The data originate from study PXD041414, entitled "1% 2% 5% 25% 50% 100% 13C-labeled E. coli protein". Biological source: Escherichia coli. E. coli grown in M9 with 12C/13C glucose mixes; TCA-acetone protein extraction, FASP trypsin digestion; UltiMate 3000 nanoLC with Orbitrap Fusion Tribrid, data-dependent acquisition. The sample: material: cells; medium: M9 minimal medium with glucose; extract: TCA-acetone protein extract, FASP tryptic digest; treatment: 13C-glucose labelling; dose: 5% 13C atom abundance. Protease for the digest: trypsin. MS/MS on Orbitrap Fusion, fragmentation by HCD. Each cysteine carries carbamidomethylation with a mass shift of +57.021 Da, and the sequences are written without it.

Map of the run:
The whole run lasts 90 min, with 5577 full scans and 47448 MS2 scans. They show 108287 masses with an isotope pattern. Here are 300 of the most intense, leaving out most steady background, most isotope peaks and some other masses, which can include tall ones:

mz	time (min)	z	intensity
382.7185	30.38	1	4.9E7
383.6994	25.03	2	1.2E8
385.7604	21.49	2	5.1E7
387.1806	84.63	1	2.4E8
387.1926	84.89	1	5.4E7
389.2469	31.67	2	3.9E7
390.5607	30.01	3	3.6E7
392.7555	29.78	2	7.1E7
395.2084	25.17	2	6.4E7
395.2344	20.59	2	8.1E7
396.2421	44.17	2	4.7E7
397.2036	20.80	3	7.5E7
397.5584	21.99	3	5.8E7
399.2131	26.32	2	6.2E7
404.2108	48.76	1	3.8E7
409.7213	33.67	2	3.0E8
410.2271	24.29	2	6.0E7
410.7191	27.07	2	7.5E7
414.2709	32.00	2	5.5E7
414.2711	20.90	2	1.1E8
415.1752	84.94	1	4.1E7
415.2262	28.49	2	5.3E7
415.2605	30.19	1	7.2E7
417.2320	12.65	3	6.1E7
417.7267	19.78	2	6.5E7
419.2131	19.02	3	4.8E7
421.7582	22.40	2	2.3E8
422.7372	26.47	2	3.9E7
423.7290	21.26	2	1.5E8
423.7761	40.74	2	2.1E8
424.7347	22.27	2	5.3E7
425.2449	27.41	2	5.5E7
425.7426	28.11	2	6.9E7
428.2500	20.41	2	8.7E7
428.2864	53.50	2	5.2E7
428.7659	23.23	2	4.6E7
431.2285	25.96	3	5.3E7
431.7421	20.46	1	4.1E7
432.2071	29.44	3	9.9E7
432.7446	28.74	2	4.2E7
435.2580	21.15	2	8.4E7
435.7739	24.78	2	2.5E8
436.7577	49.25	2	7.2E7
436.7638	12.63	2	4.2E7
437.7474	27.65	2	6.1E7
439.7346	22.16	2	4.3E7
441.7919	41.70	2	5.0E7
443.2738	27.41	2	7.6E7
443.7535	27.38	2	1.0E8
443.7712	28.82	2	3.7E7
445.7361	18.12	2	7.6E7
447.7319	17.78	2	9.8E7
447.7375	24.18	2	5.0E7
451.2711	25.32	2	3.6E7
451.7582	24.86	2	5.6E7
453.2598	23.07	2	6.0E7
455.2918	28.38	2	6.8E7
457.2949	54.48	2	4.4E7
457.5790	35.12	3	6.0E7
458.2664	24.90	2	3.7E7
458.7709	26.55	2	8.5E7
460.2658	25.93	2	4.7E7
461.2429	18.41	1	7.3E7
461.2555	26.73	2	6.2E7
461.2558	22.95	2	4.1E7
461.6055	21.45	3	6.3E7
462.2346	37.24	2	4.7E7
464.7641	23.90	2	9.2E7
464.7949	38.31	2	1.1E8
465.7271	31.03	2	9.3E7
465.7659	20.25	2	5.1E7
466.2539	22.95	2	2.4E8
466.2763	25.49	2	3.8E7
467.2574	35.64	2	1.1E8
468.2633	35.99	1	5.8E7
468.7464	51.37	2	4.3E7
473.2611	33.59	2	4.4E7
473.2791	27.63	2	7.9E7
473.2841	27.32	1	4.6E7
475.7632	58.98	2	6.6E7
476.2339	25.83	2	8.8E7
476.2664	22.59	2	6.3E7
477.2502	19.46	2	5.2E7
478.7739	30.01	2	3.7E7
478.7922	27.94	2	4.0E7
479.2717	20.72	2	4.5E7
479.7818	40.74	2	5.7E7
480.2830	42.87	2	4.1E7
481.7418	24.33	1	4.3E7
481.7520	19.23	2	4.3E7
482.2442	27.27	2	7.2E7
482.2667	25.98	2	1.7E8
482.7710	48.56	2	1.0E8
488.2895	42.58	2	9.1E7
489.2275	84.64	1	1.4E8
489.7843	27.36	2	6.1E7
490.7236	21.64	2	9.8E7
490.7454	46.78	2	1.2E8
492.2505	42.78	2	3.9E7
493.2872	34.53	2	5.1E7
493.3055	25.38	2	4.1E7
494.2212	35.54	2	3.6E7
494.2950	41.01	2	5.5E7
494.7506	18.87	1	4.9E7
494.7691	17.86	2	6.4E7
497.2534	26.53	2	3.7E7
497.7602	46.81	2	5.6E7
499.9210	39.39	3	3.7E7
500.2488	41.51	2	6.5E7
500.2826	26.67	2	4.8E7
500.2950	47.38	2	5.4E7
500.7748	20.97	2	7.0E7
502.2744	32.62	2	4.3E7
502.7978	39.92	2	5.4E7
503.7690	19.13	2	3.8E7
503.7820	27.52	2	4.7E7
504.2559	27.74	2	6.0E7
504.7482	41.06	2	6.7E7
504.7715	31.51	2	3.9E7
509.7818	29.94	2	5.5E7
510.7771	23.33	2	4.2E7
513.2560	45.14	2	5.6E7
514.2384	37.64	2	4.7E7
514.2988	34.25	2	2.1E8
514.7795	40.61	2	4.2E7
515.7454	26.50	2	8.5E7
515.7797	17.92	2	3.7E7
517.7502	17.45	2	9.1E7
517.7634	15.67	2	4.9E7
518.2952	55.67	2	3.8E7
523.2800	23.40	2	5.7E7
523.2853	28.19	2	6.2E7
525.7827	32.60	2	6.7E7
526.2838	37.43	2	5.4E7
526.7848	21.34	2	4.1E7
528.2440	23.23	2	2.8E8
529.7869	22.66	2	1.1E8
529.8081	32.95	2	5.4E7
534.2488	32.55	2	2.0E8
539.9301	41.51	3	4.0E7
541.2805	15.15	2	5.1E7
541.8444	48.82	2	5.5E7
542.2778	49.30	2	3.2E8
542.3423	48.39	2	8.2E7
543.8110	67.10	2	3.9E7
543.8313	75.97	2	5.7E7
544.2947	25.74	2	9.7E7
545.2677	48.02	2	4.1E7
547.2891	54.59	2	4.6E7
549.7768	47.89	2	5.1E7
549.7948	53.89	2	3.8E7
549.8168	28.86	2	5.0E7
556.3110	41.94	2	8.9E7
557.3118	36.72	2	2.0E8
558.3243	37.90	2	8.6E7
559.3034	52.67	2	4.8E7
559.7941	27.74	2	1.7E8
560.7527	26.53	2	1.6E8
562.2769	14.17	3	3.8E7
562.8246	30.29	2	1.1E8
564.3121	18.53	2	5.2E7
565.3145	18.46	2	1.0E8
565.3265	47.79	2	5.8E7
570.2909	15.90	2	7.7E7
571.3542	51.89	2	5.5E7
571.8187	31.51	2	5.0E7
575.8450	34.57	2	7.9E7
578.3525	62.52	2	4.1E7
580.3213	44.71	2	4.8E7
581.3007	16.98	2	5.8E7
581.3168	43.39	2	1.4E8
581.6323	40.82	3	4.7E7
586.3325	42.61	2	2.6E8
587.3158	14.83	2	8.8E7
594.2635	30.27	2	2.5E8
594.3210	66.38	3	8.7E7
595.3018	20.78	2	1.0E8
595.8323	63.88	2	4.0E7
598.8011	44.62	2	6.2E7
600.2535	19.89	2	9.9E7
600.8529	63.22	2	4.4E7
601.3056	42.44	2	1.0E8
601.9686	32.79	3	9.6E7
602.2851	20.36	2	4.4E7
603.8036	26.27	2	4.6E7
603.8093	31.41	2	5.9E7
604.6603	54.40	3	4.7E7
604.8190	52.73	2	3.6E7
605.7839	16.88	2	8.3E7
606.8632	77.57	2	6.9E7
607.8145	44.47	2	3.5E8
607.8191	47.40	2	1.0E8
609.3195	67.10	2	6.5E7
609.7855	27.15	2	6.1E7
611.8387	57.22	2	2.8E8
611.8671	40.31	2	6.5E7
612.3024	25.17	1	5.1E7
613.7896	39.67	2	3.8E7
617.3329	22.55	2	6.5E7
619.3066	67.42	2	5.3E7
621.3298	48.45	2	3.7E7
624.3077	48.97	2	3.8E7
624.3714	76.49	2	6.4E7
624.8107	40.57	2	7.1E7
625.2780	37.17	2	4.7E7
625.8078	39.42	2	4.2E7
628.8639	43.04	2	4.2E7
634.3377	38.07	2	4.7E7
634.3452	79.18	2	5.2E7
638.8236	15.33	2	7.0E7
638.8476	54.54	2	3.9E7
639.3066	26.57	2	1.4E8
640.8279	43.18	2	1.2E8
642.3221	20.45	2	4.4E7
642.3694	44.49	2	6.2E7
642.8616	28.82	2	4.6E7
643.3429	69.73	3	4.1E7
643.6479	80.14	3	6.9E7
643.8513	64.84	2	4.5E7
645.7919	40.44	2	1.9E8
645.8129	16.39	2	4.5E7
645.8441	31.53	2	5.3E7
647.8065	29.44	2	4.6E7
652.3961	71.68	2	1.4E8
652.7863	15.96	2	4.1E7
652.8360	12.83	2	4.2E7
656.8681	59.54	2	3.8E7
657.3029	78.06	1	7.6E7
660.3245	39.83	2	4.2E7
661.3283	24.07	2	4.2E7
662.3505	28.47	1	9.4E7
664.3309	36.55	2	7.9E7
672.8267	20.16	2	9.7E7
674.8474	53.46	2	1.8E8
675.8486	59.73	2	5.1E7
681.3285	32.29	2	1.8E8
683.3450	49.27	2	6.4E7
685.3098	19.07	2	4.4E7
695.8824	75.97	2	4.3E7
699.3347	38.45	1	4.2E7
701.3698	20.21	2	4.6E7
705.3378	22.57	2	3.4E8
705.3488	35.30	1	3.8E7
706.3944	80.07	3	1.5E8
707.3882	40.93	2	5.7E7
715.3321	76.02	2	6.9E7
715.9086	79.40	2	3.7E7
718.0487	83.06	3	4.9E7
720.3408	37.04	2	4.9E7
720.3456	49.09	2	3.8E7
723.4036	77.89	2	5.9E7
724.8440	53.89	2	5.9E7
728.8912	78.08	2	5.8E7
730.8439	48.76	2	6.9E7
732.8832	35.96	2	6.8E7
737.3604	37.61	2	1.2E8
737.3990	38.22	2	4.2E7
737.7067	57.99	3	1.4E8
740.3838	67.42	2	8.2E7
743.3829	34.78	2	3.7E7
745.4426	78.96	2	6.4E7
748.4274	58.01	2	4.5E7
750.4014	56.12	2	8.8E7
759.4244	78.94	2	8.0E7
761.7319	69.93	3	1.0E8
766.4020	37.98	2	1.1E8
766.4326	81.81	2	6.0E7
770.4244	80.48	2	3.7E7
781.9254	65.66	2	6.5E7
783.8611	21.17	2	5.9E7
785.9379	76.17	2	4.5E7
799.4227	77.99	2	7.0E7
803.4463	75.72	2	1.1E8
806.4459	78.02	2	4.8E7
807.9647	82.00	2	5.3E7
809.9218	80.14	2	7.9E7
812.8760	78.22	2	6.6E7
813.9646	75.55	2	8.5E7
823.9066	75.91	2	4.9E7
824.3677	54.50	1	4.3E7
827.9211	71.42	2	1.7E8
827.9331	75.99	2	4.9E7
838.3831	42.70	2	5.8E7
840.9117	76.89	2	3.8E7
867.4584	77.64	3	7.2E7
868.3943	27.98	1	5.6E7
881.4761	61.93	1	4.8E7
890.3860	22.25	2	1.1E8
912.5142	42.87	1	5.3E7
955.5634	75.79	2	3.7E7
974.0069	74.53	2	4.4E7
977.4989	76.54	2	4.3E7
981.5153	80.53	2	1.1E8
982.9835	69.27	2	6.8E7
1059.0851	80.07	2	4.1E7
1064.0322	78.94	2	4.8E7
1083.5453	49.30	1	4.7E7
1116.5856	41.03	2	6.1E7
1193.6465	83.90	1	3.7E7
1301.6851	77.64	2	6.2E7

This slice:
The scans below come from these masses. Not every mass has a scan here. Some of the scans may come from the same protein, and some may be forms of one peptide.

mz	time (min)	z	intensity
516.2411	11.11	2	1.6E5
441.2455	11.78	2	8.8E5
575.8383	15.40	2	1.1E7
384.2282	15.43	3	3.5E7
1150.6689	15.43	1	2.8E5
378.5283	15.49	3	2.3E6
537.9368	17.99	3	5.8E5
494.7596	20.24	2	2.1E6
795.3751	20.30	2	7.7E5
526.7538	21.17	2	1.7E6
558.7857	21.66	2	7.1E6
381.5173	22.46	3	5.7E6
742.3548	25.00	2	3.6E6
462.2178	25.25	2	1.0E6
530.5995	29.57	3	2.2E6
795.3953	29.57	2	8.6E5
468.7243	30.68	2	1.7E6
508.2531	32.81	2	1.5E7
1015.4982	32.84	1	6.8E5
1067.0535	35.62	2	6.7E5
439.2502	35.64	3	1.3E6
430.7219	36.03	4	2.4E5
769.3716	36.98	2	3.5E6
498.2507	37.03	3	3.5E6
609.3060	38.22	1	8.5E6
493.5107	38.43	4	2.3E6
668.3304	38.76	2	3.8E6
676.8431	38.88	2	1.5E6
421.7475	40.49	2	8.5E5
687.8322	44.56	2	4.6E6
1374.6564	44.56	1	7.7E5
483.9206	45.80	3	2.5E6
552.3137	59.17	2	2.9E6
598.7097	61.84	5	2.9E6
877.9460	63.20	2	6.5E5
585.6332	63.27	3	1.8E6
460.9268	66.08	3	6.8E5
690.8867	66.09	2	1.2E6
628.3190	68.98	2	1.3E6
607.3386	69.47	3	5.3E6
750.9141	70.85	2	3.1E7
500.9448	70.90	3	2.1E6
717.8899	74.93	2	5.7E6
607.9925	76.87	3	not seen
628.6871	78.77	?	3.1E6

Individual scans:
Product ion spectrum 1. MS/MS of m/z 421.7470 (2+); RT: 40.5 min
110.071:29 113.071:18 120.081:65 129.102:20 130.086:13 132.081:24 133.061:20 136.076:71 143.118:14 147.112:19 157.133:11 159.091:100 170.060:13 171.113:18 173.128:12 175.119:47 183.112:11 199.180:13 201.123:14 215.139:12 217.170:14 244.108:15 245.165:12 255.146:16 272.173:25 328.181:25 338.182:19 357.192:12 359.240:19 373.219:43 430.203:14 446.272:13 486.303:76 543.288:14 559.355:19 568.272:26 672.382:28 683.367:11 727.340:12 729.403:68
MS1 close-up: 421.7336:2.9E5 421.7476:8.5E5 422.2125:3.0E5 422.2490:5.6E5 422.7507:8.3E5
Likeliest peptide: LGWLTPR (99%)
Ion assignments: 143.118 a2 | 159.091 immonium W | 171.113 b2 | 175.119 y1 | 215.139 LT internal | 244.108 GW internal | 255.146 y2-NH3 | 272.173 y2 | 328.181 y5-NH3++ | 357.192 b3 | 373.219 y3 | 486.303 y4 | 672.382 y5 | 729.403 y6

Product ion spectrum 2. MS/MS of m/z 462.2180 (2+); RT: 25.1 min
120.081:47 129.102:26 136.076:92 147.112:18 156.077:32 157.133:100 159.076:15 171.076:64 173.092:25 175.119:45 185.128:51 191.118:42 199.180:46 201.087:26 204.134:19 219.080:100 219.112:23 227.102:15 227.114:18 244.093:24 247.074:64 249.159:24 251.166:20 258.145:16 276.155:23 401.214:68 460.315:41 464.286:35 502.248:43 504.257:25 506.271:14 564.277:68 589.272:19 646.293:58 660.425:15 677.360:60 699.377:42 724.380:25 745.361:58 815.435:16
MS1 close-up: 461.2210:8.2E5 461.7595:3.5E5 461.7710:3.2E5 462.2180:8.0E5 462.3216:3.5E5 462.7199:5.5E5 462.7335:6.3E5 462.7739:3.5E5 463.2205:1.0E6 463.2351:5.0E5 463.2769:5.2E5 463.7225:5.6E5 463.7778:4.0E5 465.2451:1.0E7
Likeliest peptide: DMLYPER (95%)
Ion assignments: 136.076 immonium Y | 175.119 y1 | 219.080 a2 | 247.074 b2 | 401.214 y3 | 564.277 y4 | 677.360 y5

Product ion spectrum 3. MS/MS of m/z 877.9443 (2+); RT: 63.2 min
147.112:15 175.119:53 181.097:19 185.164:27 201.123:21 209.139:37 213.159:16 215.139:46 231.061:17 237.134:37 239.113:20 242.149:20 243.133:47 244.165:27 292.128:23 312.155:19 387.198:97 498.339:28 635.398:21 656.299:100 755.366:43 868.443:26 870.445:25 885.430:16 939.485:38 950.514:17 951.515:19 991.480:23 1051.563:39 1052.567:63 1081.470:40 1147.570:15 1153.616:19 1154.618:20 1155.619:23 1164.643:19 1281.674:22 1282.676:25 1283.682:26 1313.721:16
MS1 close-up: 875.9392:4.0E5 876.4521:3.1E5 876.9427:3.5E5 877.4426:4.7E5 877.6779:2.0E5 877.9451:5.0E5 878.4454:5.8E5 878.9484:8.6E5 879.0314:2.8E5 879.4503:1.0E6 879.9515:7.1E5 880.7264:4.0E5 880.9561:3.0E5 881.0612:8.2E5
Likeliest peptide: EDAQFITWEHPLIR (90%)
Ion assignments: 175.119 y1 | 498.339 y4 | 635.398 y5 | 950.514 y7 | 951.515 y7 iso1 | 1051.563 y8 | 1164.643 y9

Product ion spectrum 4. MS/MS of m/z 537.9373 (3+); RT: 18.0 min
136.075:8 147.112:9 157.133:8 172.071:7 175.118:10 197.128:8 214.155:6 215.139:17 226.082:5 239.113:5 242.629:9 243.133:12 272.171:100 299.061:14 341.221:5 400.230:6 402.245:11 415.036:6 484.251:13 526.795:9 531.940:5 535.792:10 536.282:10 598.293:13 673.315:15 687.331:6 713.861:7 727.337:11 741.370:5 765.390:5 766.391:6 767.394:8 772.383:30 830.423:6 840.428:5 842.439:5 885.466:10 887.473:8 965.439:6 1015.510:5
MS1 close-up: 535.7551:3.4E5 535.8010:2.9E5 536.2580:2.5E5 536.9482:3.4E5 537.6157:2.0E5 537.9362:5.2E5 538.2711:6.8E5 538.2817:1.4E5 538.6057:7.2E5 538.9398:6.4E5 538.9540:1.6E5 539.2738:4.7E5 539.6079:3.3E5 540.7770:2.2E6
Likeliest peptide: KAQTDEVLENPDPR (99%)
Ion assignments: 175.118 y1 | 215.139 LE-CO internal | 242.629 y4++ | 243.133 LE internal | 272.171 y2 | 484.251 y4 | 598.293 y5 | 673.315 b6 | 727.337 y6 | 772.383 b7 | 885.466 b8

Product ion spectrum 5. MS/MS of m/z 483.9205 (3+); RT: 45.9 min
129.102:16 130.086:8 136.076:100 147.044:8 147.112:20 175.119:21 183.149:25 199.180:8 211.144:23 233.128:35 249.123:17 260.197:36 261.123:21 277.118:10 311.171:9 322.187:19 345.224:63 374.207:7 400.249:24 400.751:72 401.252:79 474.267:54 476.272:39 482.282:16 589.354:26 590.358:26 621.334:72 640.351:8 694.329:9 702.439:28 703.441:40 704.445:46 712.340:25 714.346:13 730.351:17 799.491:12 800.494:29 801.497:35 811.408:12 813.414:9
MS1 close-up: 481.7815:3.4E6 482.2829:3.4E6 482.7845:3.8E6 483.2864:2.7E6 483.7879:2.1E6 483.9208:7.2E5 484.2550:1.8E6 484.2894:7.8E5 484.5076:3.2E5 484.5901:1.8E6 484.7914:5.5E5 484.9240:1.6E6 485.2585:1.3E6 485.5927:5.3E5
Likeliest peptide: ALHYGTSVFEGIR (99%)
Ion assignments: 136.076 immonium Y | 175.119 y1 | 311.171 y5++ | 322.187 b3 | 345.224 y3 | 474.267 y4 | 621.334 y5 | 712.340 b7-H2O | 730.351 b7 | 811.408 b8-H2O

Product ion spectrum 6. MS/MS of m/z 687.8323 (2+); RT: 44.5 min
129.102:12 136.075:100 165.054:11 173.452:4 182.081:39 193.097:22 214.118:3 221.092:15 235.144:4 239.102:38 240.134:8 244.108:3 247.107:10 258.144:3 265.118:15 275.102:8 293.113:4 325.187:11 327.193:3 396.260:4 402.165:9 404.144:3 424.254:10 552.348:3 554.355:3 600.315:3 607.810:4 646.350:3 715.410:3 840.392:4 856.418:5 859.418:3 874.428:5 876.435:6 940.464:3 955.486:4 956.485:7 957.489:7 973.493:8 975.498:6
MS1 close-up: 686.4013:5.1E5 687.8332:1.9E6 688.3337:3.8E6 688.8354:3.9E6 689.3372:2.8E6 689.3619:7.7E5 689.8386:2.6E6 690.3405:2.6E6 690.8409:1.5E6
Likeliest peptide: EYEKPLNVYGY (99%)
Ion assignments: 136.075 immonium Y | 182.081 y1 | 214.118 NV internal | 221.092 y2-H2O | 239.102 y2 | 240.134 EK-H2O internal | 258.144 EK internal | 265.118 a2 | 275.102 b2-H2O | 293.113 b2 | 325.187 PLN internal | 402.165 y3 | 404.144 b3-H2O | 424.254 PLNV internal | 856.418 b7-H2O | 874.428 b7 | 955.486 b8-H2O | 973.493 b8

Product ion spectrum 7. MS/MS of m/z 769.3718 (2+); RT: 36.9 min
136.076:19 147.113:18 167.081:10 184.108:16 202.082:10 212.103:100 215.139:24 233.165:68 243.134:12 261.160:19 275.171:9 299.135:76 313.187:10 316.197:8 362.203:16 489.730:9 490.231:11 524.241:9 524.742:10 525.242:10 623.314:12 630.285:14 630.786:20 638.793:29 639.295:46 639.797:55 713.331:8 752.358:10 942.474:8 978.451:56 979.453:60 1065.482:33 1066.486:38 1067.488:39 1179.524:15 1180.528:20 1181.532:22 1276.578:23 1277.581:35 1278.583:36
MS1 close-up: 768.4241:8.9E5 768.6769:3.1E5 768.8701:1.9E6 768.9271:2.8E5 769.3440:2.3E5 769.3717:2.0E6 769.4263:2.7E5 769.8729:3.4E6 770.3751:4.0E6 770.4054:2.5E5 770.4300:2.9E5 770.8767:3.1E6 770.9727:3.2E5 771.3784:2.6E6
Likeliest peptide: not identified
Part of the spectrum fits: IFPNSPEENFSQK (2+, m/z 768.87): 147.113 y1 | 261.160 b2 | 275.171 y2 | 362.203 y3 | 623.314 y5 | 752.358 y6 | 978.451 y8 | 1065.482 y9 | 1179.524 y10 | 1276.578 y11

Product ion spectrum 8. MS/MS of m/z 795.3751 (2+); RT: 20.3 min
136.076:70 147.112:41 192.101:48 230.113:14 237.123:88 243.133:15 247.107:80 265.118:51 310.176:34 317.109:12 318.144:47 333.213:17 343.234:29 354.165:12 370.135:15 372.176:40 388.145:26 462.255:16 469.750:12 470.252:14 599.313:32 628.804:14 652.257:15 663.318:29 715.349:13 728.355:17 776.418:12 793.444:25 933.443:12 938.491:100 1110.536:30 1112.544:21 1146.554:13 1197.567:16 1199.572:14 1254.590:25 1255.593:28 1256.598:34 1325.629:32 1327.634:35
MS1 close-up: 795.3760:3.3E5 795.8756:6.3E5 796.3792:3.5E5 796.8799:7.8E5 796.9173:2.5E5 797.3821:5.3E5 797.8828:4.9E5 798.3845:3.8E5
Likeliest peptide: YTAGSGDPLEHESVK (99%)
Ion assignments: 136.076 immonium Y | 147.112 y1 | 230.113 TAG internal | 237.123 a2 | 243.133 LE internal | 247.107 b2-H2O | 265.118 b2 | 317.109 GSGD internal | 318.144 b3-H2O | 333.213 y3 | 462.255 y4 | 469.750 y8++ | 599.313 y5 | 652.257 b7 | 663.318 y13++ | 728.355 y6 | 938.491 y8 | 1110.536 y10 | 1197.567 y11 | 1254.590 y12 | 1255.593 y12 iso1 | 1256.598 y12 iso2 | 1325.629 y13

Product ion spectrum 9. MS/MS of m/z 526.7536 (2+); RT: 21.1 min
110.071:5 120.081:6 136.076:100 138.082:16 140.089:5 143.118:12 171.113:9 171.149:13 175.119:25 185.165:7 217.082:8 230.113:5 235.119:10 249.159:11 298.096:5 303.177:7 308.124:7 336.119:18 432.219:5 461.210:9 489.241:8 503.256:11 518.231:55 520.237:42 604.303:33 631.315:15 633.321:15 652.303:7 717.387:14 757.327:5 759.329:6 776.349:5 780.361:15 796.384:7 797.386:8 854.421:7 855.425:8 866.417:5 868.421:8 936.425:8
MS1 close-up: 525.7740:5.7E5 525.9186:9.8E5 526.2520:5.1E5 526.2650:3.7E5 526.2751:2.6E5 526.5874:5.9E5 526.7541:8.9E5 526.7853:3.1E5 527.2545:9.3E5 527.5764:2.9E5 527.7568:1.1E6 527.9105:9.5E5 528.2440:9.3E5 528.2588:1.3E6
Likeliest peptide: N[Deamidated]GYLTAEQR (98%)
Ion assignments: 136.076 immonium Y | 175.119 y1 | 303.177 y2 | 308.124 a3 | 336.119 b3 | 432.219 y3 | 503.256 y4 | 604.303 y5 | 717.387 y6

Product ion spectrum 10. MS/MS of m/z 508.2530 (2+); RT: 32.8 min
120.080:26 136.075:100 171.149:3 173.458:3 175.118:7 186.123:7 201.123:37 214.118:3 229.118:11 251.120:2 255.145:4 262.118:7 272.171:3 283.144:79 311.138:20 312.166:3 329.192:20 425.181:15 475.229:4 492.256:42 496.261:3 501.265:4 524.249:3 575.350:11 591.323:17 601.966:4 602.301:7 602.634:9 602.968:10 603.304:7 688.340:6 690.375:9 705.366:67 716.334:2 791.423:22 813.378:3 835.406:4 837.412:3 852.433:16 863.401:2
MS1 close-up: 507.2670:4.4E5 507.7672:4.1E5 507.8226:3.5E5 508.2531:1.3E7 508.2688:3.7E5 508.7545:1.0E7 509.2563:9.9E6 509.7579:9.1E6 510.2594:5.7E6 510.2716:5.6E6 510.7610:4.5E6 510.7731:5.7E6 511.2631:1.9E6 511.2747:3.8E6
Likeliest peptide: YFNVYGPR (99%)
Ion assignments: 120.080 immonium F | 136.075 immonium Y | 175.118 y1 | 186.123 NV-CO internal | 214.118 NV internal | 255.145 y2-NH3 | 262.118 FN internal | 272.171 y2 | 283.144 a2 | 311.138 b2 | 312.166 y3-NH3 | 329.192 y3 | 425.181 b3 | 475.229 y4-NH3 | 492.256 y4 | 524.249 b4 | 591.323 y5 | 688.340 y6-NH3 | 705.366 y6 | 835.406 y7-NH3 | 852.433 y7

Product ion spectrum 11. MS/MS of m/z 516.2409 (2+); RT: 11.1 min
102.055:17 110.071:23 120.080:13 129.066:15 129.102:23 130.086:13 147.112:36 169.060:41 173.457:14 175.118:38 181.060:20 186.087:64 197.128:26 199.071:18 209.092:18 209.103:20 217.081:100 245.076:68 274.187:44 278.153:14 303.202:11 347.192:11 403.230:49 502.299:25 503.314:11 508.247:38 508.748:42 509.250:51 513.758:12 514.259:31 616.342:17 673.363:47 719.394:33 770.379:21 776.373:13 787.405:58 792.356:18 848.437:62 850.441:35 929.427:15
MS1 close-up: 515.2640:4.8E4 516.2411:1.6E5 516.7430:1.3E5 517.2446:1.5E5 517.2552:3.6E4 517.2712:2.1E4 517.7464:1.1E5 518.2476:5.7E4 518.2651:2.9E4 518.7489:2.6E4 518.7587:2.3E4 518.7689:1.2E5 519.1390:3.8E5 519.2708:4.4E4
Likeliest peptide: DENGNVEVR (99%)
Ion assignments: 102.055 immonium E | 175.118 y1 | 217.081 a2 | 245.076 b2 | 274.187 y2 | 403.230 y3 | 502.299 y4 | 616.342 y5 | 673.363 y6 | 770.379 y7-NH3 | 787.405 y7

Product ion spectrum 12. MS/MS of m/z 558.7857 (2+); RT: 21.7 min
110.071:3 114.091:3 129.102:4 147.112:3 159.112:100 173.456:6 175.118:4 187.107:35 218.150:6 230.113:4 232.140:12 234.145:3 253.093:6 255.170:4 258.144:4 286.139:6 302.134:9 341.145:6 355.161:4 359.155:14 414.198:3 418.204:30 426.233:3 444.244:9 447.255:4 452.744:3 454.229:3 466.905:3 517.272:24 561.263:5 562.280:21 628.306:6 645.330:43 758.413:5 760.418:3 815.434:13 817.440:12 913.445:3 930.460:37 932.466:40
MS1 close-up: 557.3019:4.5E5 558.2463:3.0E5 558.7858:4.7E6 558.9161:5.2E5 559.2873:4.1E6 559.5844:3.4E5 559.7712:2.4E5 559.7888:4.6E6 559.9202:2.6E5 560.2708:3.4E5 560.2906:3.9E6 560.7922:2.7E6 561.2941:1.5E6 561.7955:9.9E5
Likeliest peptide: SVDGIQVGEGR (99%)
Ion assignments: 159.112 a2 | 175.118 y1 | 187.107 b2 | 232.140 y2 | 286.139 DGI internal | 302.134 b3 | 341.145 b4-H2O | 359.155 b4 | 414.198 DGIQ internal | 418.204 y4 | 454.229 b5-H2O | 517.272 y5 | 628.306 y6-NH3 | 645.330 y6 | 758.413 y7 | 815.434 y8 | 930.460 y9

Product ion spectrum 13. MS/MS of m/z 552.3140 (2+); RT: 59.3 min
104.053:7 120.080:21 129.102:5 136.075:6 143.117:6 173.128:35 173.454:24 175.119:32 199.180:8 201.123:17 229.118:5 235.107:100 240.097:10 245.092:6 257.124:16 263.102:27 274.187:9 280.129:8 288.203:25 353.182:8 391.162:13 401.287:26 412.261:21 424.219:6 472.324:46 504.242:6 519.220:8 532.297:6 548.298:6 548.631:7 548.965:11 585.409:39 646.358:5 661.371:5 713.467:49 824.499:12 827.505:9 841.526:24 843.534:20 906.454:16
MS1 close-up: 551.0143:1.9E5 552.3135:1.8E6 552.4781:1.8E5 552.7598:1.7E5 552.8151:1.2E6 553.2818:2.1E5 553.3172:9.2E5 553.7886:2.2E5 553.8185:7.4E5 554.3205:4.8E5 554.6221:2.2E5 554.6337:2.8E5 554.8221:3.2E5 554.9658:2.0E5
Likeliest peptide: DFQQLALIR (99%)
Ion assignments: 120.080 immonium F | 175.119 y1 | 235.107 a2 | 245.092 b2-H2O | 257.124 QQ internal | 263.102 b2 | 288.203 y2 | 391.162 b3 | 401.287 y3 | 472.324 y4 | 519.220 b4 | 585.409 y5 | 713.467 y6 | 824.499 y7-NH3 | 841.526 y7

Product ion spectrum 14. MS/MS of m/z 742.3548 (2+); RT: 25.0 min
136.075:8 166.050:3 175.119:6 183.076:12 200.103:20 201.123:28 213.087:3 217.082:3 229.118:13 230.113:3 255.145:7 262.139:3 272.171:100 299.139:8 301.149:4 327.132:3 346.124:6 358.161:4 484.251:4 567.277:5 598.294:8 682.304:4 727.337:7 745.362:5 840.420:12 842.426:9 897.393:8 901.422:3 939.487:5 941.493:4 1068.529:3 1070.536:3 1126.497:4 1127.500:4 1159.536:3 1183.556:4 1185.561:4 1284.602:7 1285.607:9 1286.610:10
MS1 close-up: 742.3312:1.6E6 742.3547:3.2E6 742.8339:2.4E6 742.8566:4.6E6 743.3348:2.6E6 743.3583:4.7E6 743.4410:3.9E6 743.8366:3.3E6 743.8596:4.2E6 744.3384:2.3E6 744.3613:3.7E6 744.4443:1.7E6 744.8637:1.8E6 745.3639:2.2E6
Compared with scan 4, the neutral mass is about 128.10 Da lighter. Recurring here: that scan's y1, y2, y4, y5 and y6.
Likeliest peptide: AQTDEVLENPDPR (99%)
Ion assignments: 175.119 y1 | 183.076 b2-NH3 | 200.103 b2 | 213.087 PD internal | 217.082 TD internal | 230.113 QT internal | 255.145 y2-NH3 | 272.171 y2 | 301.149 b3 | 327.132 NPD internal | 346.124 TDE internal | 484.251 y4 | 598.294 y5 | 727.337 y6 | 840.420 y7 | 939.487 y8 | 1068.529 y9 | 1183.556 y10 | 1284.602 y11 | 1285.607 y11 iso1 | 1286.610 y11 iso2
Probably mixed in: DLETQSQDGTFDK (2+, m/z 742.33): 229.118 b2 | 262.139 y2 | 358.161 b3 | 567.277 y5 | 682.304 y6 | 897.393 y8 | 1126.497 y10

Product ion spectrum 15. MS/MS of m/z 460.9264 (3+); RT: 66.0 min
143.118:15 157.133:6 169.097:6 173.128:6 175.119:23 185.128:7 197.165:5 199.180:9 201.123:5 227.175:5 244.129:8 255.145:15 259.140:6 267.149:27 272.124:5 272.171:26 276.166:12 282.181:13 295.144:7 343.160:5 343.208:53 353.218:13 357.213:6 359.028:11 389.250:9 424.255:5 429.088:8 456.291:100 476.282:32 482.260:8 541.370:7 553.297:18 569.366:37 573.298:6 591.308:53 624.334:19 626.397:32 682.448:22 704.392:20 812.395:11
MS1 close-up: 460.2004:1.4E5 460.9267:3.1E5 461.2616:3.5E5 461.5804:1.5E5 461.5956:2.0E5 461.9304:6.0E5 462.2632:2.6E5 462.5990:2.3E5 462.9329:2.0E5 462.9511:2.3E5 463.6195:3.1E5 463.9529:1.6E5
Likeliest peptide: APLAAEAMGIIAPR (99%)
Ion assignments: 157.133 LA-CO internal | 169.097 b2 | 175.119 y1 | 185.128 LA internal | 199.180 II-CO internal | 227.175 II internal | 255.145 y2-NH3 | 272.124 AAE internal | 272.171 y2 | 282.181 b3 | 343.160 AAEA internal | 343.208 y3 | 353.218 b4 | 424.255 b5 | 456.291 y4 | 482.260 PLAAE internal | 553.297 b6 | 624.334 b7 | 626.397 y6 | 812.395 b9

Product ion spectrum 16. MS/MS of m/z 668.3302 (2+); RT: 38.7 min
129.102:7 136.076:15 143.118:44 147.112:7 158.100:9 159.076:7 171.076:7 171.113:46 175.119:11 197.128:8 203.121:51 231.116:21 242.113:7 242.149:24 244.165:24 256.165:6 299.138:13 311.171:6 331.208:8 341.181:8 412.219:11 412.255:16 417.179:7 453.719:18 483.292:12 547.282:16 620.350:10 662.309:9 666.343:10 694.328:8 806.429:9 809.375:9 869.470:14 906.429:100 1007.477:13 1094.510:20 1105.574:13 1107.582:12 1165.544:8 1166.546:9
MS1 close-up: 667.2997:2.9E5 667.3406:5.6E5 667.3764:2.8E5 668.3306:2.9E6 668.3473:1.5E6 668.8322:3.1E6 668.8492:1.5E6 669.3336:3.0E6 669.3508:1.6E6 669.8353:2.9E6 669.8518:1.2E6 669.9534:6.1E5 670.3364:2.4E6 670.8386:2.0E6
Likeliest peptide: GLASTPFDSEGVR (99%)
Ion assignments: 143.118 a2 | 159.076 AS internal | 171.113 b2 | 175.119 y1 | 242.149 b3 | 311.171 b4-H2O | 331.208 y3 | 412.219 b5-H2O | 453.719 y8++ | 547.282 y5 | 662.309 y6 | 809.375 y7 | 906.429 y8 | 1007.477 y9 | 1094.510 y10 | 1165.544 y11 | 1166.546 y11 iso1

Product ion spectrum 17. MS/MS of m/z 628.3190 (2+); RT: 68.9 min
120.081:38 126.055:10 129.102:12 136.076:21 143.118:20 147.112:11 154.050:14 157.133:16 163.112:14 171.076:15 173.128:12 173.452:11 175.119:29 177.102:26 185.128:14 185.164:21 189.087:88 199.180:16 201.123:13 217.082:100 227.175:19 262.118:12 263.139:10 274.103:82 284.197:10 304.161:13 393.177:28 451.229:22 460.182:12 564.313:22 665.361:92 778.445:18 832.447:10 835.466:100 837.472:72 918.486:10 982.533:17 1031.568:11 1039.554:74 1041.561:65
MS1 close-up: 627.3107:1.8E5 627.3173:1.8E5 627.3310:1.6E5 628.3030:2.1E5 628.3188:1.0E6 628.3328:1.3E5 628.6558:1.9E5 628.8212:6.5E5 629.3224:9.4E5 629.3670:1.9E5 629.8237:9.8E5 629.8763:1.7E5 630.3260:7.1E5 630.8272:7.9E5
Likeliest peptide: SEGFGITLFER (99%)
Ion assignments: 120.081 immonium F | 175.119 y1 | 189.087 a2 | 217.082 b2 | 262.118 GFG internal | 274.103 b3 | 304.161 y2 | 451.229 y3 | 460.182 b5-H2O | 564.313 y4 | 665.361 y5 | 778.445 y6 | 835.466 y7 | 982.533 y8 | 1039.554 y9

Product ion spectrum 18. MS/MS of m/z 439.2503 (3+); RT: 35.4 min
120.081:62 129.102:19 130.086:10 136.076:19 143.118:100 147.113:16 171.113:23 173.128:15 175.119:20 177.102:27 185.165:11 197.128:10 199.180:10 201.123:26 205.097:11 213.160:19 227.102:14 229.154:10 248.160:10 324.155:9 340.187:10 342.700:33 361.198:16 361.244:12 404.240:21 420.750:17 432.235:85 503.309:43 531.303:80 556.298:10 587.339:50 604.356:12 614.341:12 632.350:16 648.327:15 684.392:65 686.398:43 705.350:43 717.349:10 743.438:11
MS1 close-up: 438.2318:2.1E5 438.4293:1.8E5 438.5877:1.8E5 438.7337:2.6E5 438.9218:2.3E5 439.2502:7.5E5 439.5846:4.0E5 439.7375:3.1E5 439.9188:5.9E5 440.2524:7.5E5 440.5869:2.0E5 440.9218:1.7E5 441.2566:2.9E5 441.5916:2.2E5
Likeliest peptide: RGFAVTPPELTK (99%)
Ion assignments: 120.081 immonium F | 129.102 y1-H2O | 130.086 y1-NH3 | 143.118 AV-CO internal | 147.113 y1 | 171.113 AV internal | 173.128 VT-CO internal | 177.102 GF-CO internal | 201.123 VT internal | 205.097 GF internal | 227.102 PE internal | 248.160 y2 | 324.155 PPE internal | 340.187 PEL internal | 342.700 y6++ | 361.198 b3 | 361.244 y3 | 404.240 a4 | 432.235 b4 | 503.309 a5 | 531.303 b5 | 587.339 y5 | 604.356 a6 | 614.341 b6-H2O | 632.350 b6 | 684.392 y6

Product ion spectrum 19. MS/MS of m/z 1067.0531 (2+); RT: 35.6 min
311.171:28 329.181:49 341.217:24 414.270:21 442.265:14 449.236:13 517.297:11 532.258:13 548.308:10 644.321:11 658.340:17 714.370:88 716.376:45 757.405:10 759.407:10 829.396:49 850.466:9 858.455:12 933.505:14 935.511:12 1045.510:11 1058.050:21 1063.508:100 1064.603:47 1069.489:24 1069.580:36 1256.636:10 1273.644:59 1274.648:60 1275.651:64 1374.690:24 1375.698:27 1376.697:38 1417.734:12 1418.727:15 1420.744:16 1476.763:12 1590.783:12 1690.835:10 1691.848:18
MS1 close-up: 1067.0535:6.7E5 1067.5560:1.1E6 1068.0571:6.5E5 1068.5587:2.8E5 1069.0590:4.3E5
Likeliest peptide: ITNITDVTPIPHN[Deamidated]GCRPPK selected as M+2 (85%); alternatively another sequence or form (15%)
Ion assignments: 311.171 b3-H2O | 329.181 b3 | 341.217 y3 | 414.270 a4 | 442.265 b4 | 532.258 y9++ | 658.340 b6 | 714.370 y6 | 757.405 b7 | 829.396 y7 | 858.455 b8 | 1063.508 y9 | 1273.644 y11 | 1274.648 y11 iso1 | 1275.651 y11 iso2 | 1374.690 y12 | 1375.698 y12 iso1 | 1376.697 y12 iso2 | 1417.734 b13 | 1418.727 b13 iso1

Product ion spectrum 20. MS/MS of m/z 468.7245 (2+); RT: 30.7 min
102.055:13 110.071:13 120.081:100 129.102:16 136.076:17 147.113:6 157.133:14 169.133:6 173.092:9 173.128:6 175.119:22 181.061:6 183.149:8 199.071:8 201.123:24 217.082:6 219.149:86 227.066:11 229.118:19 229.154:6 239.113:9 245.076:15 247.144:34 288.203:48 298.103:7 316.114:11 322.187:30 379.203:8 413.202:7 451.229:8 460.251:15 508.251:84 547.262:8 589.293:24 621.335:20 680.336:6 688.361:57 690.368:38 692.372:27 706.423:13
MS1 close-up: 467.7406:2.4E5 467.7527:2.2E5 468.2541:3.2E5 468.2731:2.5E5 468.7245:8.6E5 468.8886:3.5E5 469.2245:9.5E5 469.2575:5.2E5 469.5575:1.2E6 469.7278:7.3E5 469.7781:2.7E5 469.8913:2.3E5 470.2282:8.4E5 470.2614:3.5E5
Likeliest peptide: EDALGEFR (99%)
Ion assignments: 102.055 a1 | 120.081 immonium F | 175.119 y1 | 217.082 a2 | 227.066 b2-H2O | 245.076 b2 | 298.103 b3-H2O | 316.114 b3 | 322.187 y2 | 451.229 y3 | 508.251 y4 | 621.335 y5 | 692.372 y6

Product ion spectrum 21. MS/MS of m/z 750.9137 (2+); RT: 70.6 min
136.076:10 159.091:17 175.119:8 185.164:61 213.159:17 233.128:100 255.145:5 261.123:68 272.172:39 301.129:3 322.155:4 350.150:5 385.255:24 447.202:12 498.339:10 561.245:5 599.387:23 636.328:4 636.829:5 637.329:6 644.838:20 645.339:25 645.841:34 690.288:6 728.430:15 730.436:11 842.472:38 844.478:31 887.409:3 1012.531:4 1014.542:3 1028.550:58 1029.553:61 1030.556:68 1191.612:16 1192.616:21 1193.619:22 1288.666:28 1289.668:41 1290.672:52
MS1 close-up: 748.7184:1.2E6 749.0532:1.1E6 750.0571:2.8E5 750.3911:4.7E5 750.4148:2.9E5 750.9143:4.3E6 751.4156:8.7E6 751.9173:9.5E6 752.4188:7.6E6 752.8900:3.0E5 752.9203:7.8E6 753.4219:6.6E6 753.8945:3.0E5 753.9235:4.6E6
Likeliest peptide: VIPYWNETILPR (99%)
Ion assignments: 136.076 immonium Y | 159.091 immonium W | 175.119 y1 | 185.164 a2 | 213.159 b2 | 233.128 PY-CO internal | 255.145 y2-NH3 | 261.123 PY internal | 272.172 y2 | 301.129 WN internal | 322.155 YW-CO internal | 350.150 YW internal | 385.255 y3 | 447.202 PYW internal | 498.339 y4 | 561.245 PYWN internal | 599.387 y5 | 636.328 y10-NH3++ | 636.829 y10-NH3++ iso1 | 637.329 y10-NH3++ iso2 | 644.838 y10++ | 645.339 y10++ iso1 | 645.841 y10++ iso2 | 690.288 PYWNE internal | 728.430 y6 | 842.472 y7 | 1028.550 y8 | 1029.553 y8 iso1 | 1030.556 y8 iso2 | 1191.612 y9 | 1192.616 y9 iso1 | 1193.619 y9 iso2 | 1288.666 y10 | 1289.668 y10 iso1 | 1290.672 y10 iso2

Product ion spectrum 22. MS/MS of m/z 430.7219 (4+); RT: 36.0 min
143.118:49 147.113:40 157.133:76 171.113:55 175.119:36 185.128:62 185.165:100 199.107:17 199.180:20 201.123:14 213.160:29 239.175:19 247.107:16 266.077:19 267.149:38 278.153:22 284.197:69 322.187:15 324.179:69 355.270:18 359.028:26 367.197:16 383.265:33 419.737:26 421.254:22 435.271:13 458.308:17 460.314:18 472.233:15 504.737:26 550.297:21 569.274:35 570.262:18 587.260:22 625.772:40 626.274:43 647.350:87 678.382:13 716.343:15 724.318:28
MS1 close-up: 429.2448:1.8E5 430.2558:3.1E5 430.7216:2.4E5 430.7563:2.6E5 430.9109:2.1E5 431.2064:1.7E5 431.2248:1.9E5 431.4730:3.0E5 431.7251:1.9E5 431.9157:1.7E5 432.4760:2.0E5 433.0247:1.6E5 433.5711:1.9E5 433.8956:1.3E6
Likeliest peptide: VALVPTMGNLHDGHMK (99%)
Ion assignments: 143.118 a2 | 147.113 y1 | 171.113 b2 | 278.153 y2 | 284.197 b3 | 355.270 a4 | 383.265 b4 | 472.233 y4 | 504.737 y9++ | 570.262 y10++ | 587.260 y5 | 724.318 y6

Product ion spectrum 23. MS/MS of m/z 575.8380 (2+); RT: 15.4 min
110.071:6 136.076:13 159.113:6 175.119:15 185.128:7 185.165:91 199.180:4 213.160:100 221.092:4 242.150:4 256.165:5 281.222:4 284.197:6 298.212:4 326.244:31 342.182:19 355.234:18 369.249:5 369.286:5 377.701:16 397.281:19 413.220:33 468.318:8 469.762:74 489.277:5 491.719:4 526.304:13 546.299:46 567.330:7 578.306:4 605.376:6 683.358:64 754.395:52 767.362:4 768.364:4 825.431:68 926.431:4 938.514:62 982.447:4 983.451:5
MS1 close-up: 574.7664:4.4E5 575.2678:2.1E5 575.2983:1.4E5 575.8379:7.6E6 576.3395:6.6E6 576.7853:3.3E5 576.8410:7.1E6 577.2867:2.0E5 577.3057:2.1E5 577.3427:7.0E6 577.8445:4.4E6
Likeliest peptide: VIIAAHGNSLR (99%)
Ion assignments: 110.071 immonium H | 175.119 y1 | 185.128 IA internal | 185.165 a2 | 213.160 b2 | 256.165 IAA internal | 298.212 IIA internal | 326.244 b3 | 342.182 y6++ | 369.249 IIAA internal | 369.286 a4 | 377.701 y7++ | 397.281 b4 | 413.220 y8++ | 468.318 b5 | 469.762 y9++ | 489.277 y4 | 526.304 y10++ | 546.299 y5 | 567.330 parent-NH3++ | 605.376 b6 | 683.358 y6 | 754.395 y7 | 825.431 y8 | 938.514 y9

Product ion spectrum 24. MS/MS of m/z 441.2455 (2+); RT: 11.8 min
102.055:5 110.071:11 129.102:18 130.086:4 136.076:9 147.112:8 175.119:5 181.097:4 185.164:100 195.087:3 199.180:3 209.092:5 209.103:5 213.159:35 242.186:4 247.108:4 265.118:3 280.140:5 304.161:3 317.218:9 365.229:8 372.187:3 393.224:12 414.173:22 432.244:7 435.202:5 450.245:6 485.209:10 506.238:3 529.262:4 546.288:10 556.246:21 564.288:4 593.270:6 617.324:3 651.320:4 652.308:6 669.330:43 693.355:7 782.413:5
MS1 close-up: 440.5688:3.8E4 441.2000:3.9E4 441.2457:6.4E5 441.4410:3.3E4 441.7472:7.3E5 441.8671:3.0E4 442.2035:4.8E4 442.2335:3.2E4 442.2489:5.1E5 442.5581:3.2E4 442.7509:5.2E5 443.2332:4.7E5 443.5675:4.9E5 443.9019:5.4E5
Compared with scan 23, this peptide measures about 269.18 Da lighter. Shared peaks include scan 23's b2. Moved by the same mass: scan 23's y6 to 414.173 (y4 here), y7 to 485.209 (y5 here), y8 to 556.246 (y6 here), y9 to 669.330 (y7 here).
Likeliest peptide: VIIAAHGNS (99%)
Ion assignments: 110.071 immonium H | 185.164 a2 | 195.087 HG internal | 209.103 AH internal | 213.159 b2 | 280.140 AAH internal | 393.224 IAAH internal | 414.173 y4 | 432.244 parent-H2O++ | 485.209 y5 | 556.246 y6 | 651.320 y7-H2O | 652.308 y7-NH3 | 669.330 y7 | 782.413 y8

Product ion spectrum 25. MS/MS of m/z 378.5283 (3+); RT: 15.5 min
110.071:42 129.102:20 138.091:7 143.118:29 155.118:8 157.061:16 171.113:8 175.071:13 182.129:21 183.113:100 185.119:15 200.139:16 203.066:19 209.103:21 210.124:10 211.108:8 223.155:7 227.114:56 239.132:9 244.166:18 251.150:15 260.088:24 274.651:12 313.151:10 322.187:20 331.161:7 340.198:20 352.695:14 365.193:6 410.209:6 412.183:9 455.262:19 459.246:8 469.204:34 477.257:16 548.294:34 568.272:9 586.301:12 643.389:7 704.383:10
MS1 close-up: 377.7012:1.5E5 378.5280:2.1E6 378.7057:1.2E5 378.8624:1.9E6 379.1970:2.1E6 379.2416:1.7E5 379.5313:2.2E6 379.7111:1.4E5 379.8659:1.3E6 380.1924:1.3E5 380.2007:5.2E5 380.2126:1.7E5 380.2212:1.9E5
Likeliest peptide: QVSDGVAHIHA (99%)
Ion assignments: 110.071 immonium H | 143.118 VA-CO internal | 171.113 VA internal | 175.071 SD-CO internal | 200.139 a2 | 203.066 SD internal | 209.103 y2-H2O | 210.124 b2-H2O | 211.108 b2-NH3 | 223.155 HI-CO internal | 227.114 y2 | 239.132 y4++ | 251.150 HI internal | 260.088 SDG internal | 274.651 y5++ | 322.187 y3-H2O | 340.198 y3 | 352.695 y7++ | 365.193 GVAH internal | 410.209 y8++ | 412.183 b4-H2O | 459.246 y4-H2O | 469.204 b5-H2O | 477.257 y4 | 548.294 y5 | 568.272 b6-H2O | 704.383 y7

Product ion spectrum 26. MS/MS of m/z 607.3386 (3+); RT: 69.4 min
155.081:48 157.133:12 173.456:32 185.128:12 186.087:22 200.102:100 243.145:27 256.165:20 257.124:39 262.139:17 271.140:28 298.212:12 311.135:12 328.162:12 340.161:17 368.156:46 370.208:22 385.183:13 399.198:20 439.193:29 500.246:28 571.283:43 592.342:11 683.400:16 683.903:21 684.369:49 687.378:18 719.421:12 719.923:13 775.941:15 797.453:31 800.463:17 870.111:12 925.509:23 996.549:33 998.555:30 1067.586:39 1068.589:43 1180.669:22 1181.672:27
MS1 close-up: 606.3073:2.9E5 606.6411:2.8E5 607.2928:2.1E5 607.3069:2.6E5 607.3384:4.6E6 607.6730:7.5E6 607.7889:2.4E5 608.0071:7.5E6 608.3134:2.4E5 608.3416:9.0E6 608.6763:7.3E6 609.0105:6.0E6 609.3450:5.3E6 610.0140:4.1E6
Likeliest peptide: AGAANAALLAAQILATHDK (99%)
Ion assignments: 157.133 AL-CO internal | 185.128 AL internal | 186.087 AN internal | 200.102 b3 | 243.145 a4 | 256.165 AAL internal | 257.124 AAN internal | 262.139 y2 | 271.140 b4 | 298.212 ALL internal | 328.162 AANA internal | 368.156 b5-NH3 | 370.208 NAAL internal | 385.183 b5 | 399.198 y3 | 439.193 b6-NH3 | 500.246 y4 | 571.283 y5 | 684.369 y6 | 797.453 y7 | 925.509 y8 | 996.549 y9 | 1067.586 y10 | 1068.589 y10 iso1 | 1180.669 y11 | 1181.672 y11 iso1

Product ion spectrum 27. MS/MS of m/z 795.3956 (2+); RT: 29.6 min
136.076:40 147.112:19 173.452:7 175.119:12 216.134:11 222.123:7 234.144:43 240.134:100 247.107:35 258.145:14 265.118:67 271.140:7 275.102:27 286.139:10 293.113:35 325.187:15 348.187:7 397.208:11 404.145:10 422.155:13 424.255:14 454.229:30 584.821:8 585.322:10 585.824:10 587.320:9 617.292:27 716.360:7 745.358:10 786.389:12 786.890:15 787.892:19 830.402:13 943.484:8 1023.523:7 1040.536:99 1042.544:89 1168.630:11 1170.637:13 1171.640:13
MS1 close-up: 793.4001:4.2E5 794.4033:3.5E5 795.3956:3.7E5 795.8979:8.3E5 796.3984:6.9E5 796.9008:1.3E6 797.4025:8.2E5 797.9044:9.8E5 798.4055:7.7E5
Compared with scan 6, the neutral mass is about 215.13 Da heavier. The peaks in common include scan 6's b2. Shifted by that mass: scan 6's y1 to 397.208 (y3 here), y2 to 454.229 (y4 here), y3 to 617.292 (y5 here).
Likeliest peptide: EYEKPLNVYGYSK (99%)
Ion assignments: 136.076 immonium Y | 147.112 y1 | 216.134 y2-H2O | 234.144 y2 | 240.134 EK-H2O internal | 258.145 EK internal | 265.118 a2 | 275.102 b2-H2O | 293.113 b2 | 325.187 PLN internal | 397.208 y3 | 404.145 b3-H2O | 422.155 b3 | 424.255 PLNV internal | 454.229 y4 | 584.821 y10++ | 585.322 y10++ iso1 | 585.824 y10++ iso2 | 587.320 PLNVY internal | 617.292 y5 | 716.360 y6 | 786.389 parent-H2O++ | 786.890 parent-H2O++ iso1 | 830.402 y7 | 943.484 y8 | 1040.536 y9 | 1168.630 y10

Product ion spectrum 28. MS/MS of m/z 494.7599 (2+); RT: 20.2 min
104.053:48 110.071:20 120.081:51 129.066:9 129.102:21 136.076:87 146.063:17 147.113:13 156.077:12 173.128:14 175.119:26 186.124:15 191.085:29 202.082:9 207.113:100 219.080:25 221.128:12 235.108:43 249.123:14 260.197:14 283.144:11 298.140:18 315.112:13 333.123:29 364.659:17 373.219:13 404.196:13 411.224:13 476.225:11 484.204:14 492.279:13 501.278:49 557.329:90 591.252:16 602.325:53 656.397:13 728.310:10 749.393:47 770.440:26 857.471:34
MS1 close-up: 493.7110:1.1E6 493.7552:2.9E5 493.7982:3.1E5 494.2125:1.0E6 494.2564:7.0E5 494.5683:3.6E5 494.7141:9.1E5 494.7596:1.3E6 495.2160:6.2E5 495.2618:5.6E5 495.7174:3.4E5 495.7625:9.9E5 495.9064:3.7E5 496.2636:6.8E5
Likeliest peptide: MSNVPAELK (99%)
Ion assignments: 104.053 immonium M | 129.102 y1-H2O | 147.113 y1 | 191.085 a2 | 219.080 b2 | 260.197 y2 | 298.140 PAE internal | 315.112 b3-H2O | 333.123 b3 | 411.224 PAEL internal | 557.329 y5 | 656.397 y6 | 770.440 y7 | 857.471 y8

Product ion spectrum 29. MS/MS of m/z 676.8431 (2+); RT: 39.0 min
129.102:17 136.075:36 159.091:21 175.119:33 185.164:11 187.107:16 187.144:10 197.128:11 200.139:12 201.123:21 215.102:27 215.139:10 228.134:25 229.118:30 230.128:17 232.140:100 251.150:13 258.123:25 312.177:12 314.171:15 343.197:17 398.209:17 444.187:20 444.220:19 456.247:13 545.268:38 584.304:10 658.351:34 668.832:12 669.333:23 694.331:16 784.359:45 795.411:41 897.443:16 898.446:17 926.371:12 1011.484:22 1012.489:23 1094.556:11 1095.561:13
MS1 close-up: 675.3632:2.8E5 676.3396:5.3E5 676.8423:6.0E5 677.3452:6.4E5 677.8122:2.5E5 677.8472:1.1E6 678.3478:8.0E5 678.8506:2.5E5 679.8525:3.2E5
Likeliest peptide: LDINIDEEVHR (99%)
Ion assignments: 175.119 y1 | 201.123 a2 | 229.118 b2 | 312.177 y2 | 456.247 b4 | 669.333 y5 | 784.359 y6 | 897.443 y7 | 898.446 y7 iso1 | 1011.484 y8 | 1012.489 y8 iso1
Probably mixed in: WAADIHITPDGR (2+, m/z 676.34): 232.140 y2 | 258.123 b2 | 444.187 b4 | 444.220 y4 | 545.268 y5 | 658.351 y6 | 694.331 b6 | 795.411 y7 | 1094.556 y10

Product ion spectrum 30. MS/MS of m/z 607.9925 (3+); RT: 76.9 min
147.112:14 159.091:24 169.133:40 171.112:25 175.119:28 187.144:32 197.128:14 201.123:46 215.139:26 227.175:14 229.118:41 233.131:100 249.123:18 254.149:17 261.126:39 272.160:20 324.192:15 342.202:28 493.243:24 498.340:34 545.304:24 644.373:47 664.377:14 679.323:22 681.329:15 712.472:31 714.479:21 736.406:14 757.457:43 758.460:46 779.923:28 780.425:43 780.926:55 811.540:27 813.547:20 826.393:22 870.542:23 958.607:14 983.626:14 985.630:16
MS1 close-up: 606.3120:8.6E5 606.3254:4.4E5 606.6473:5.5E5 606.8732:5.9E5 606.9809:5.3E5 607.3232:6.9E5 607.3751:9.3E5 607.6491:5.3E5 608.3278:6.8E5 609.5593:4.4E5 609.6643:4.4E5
Likeliest peptide: unidentified

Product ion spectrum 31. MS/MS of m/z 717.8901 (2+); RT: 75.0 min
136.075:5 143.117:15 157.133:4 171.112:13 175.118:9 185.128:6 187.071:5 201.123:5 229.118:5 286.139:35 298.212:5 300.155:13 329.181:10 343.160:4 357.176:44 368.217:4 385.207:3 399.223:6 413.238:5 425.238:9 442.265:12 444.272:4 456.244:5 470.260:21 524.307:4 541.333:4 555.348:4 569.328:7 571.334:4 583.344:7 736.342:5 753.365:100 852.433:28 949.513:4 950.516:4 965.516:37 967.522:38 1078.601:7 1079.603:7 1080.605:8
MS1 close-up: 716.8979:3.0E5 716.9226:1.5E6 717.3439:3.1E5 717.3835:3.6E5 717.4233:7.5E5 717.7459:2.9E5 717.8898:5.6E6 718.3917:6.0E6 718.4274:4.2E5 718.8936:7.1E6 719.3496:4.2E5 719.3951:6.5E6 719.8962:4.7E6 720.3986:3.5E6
Likeliest peptide: GLDAILVPGGFGYR (99%)
Ion assignments: 136.075 immonium Y | 143.117 a2 | 157.133 AI-CO internal | 171.112 b2 | 175.118 y1 | 185.128 AI internal | 187.071 DA internal | 201.123 LD-CO internal | 229.118 LD internal | 286.139 b3 | 298.212 AIL internal | 300.155 LDA internal | 329.181 a4 | 357.176 b4 | 413.238 LDAI internal | 442.265 a5 | 470.260 b5 | 555.348 a6 | 583.344 b6 | 736.342 y7-NH3 | 753.365 y7 | 852.433 y8 | 965.516 y9 | 1078.601 y10 | 1079.603 y10 iso1 | 1080.605 y10 iso2

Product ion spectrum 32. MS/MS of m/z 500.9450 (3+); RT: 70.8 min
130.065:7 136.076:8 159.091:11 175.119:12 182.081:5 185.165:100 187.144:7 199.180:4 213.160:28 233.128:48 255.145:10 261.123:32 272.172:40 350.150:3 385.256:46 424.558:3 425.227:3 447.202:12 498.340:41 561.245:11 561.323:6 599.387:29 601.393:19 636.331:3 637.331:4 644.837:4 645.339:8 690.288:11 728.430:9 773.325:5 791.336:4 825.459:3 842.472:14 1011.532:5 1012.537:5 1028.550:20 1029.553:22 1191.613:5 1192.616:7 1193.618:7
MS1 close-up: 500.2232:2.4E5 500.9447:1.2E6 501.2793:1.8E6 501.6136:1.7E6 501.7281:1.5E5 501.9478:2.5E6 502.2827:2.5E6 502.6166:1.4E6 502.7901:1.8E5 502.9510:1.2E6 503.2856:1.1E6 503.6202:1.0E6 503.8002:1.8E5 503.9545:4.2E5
Same neutral mass as scan 21, at another charge and at about the same time. The peaks in common include scan 21's y3, y4, y5, y6, y7, y8, y9 and y10++.
Likeliest peptide: VIPYWNETILPR (99%)
Ion assignments: 136.076 immonium Y | 159.091 immonium W | 175.119 y1 | 185.165 a2 | 213.160 b2 | 233.128 PY-CO internal | 255.145 y2-NH3 | 261.123 PY internal | 272.172 y2 | 350.150 YW internal | 385.256 y3 | 447.202 PYW internal | 498.340 y4 | 561.245 PYWN internal | 599.387 y5 | 644.837 y10++ | 690.288 PYWNE internal | 728.430 y6 | 791.336 PYWNET internal | 842.472 y7 | 1011.532 y8-NH3 | 1012.537 y8-NH3 iso1 | 1028.550 y8 | 1029.553 y8 iso1 | 1191.613 y9 | 1192.616 y9 iso1 | 1193.618 y9 iso2

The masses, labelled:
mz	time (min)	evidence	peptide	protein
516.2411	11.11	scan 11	DENGNVEVR	pyrG
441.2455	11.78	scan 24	VIIAAHGNS	gpmA
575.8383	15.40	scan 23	VIIAAHGNSLR	gpmA
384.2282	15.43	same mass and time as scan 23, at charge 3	VIIAAHGNSLR	gpmA
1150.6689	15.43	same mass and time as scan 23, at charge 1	VIIAAHGNSLR	gpmA
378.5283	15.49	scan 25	QVSDGVAHIHA	rpsK
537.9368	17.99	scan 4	KAQTDEVLENPDPR	purE
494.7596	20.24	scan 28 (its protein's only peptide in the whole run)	MSNVPAELK	gcvH (rests on one peptide)
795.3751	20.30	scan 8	YTAGSGDPLEHESVK	glmM
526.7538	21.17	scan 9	N[Deamidated]GYLTAEQR	panC
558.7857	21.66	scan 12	SVDGIQVGEGR	ilvE
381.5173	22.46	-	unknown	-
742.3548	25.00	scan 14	AQTDEVLENPDPR	purE
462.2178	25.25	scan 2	DMLYPER	rapA
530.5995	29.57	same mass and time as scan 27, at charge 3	EYEKPLNVYGYSK	hldD
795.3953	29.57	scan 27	EYEKPLNVYGYSK	hldD
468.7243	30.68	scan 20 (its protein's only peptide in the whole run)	EDALGEFR	ftsX (rests on one peptide)
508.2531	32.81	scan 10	YFNVYGPR	hldD
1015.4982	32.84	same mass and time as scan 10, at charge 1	YFNVYGPR	hldD
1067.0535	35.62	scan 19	ITNITDVTPIPHN[Deamidated]GCRPPK selected as M+2	rpsK
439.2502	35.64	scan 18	RGFAVTPPELTK	gpmA
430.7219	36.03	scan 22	VALVPTMGNLHDGHMK	panC
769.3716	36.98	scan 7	unknown	-
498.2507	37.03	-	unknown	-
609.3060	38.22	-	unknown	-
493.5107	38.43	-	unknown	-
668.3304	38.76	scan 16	GLASTPFDSEGVR	pmbA
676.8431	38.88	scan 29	LDINIDEEVHR	accA
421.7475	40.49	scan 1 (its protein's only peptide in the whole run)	LGWLTPR	appA (rests on one peptide)
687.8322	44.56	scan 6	EYEKPLNVYGY	hldD
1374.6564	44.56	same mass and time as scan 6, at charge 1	EYEKPLNVYGY	hldD
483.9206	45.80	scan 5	ALHYGTSVFEGIR	ilvE
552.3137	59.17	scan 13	DFQQLALIR	panC
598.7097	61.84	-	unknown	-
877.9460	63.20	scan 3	EDAQFITWEHPLIR	rapA
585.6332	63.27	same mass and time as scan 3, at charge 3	EDAQFITWEHPLIR	rapA
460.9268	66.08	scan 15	APLAAEAMGIIAPR	accA
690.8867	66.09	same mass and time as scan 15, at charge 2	APLAAEAMGIIAPR	accA
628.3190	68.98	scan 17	SEGFGITLFER	yceF
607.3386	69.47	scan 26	AGAANAALLAAQILATHDK	purE
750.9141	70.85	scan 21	VIPYWNETILPR	gpmA
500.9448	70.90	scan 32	VIPYWNETILPR	gpmA
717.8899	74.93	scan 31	GLDAILVPGGFGYR	pyrG
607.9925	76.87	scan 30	unknown	-
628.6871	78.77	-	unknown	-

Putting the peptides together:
- Scans 2 and 3: 2 peptides of RNA polymerase-associated protein RapA (rapA, P60241). These scans cover residues 466-472 and 772-785 of its 968 residues.
- Scans 4, 14 and 26: 3 peptides of N5-carboxyaminoimidazole ribonucleotide mutase (purE, P0AG19). These scans cover residues 124-142 and 153-166 of its 169 residues.
- Scans 5 and 12: 2 peptides of Branched-chain-amino-acid aminotransferase (ilvE, P0AB82). These scans cover residues 29-41 and 267-277 of its 309 residues.
- Scans 6, 10 and 27: 3 peptides of ADP-L-glycero-D-manno-heptose-6-epimerase (hldD, P67911). These scans cover residues 132-144 and 167-174 of its 310 residues.
- Scans 9, 13 and 22: 3 peptides of Pantothenate synthetase (panC, Q8X930). These scans cover residues 24-39, 152-160 and 190-198 of its 283 residues.
- Scans 11 and 31: 2 peptides of CTP synthase (pyrG, P0A7E7). These scans cover residues 343-356 and 421-429 of its 545 residues.
- Scans 15 and 29: 2 peptides of Acetyl-coenzyme A carboxylase carboxyl transferase subunit alpha (accA, P0ABD6). These scans cover residues 32-42 and 244-257 of its 319 residues.
- Scans 18, 21, 23, 24 and 32: 4 peptides of 2,3-bisphosphoglycerate-dependent phosphoglycerate mutase (gpmA, P62709). These scans cover residues 117-128, 161-172 and 179-189 of its 250 residues.
- Scans 19 and 25: 2 peptides of Small ribosomal subunit protein uS11 (rpsK, P0A7S1). These scans cover residues 15-25 and 107-125 of its 129 residues.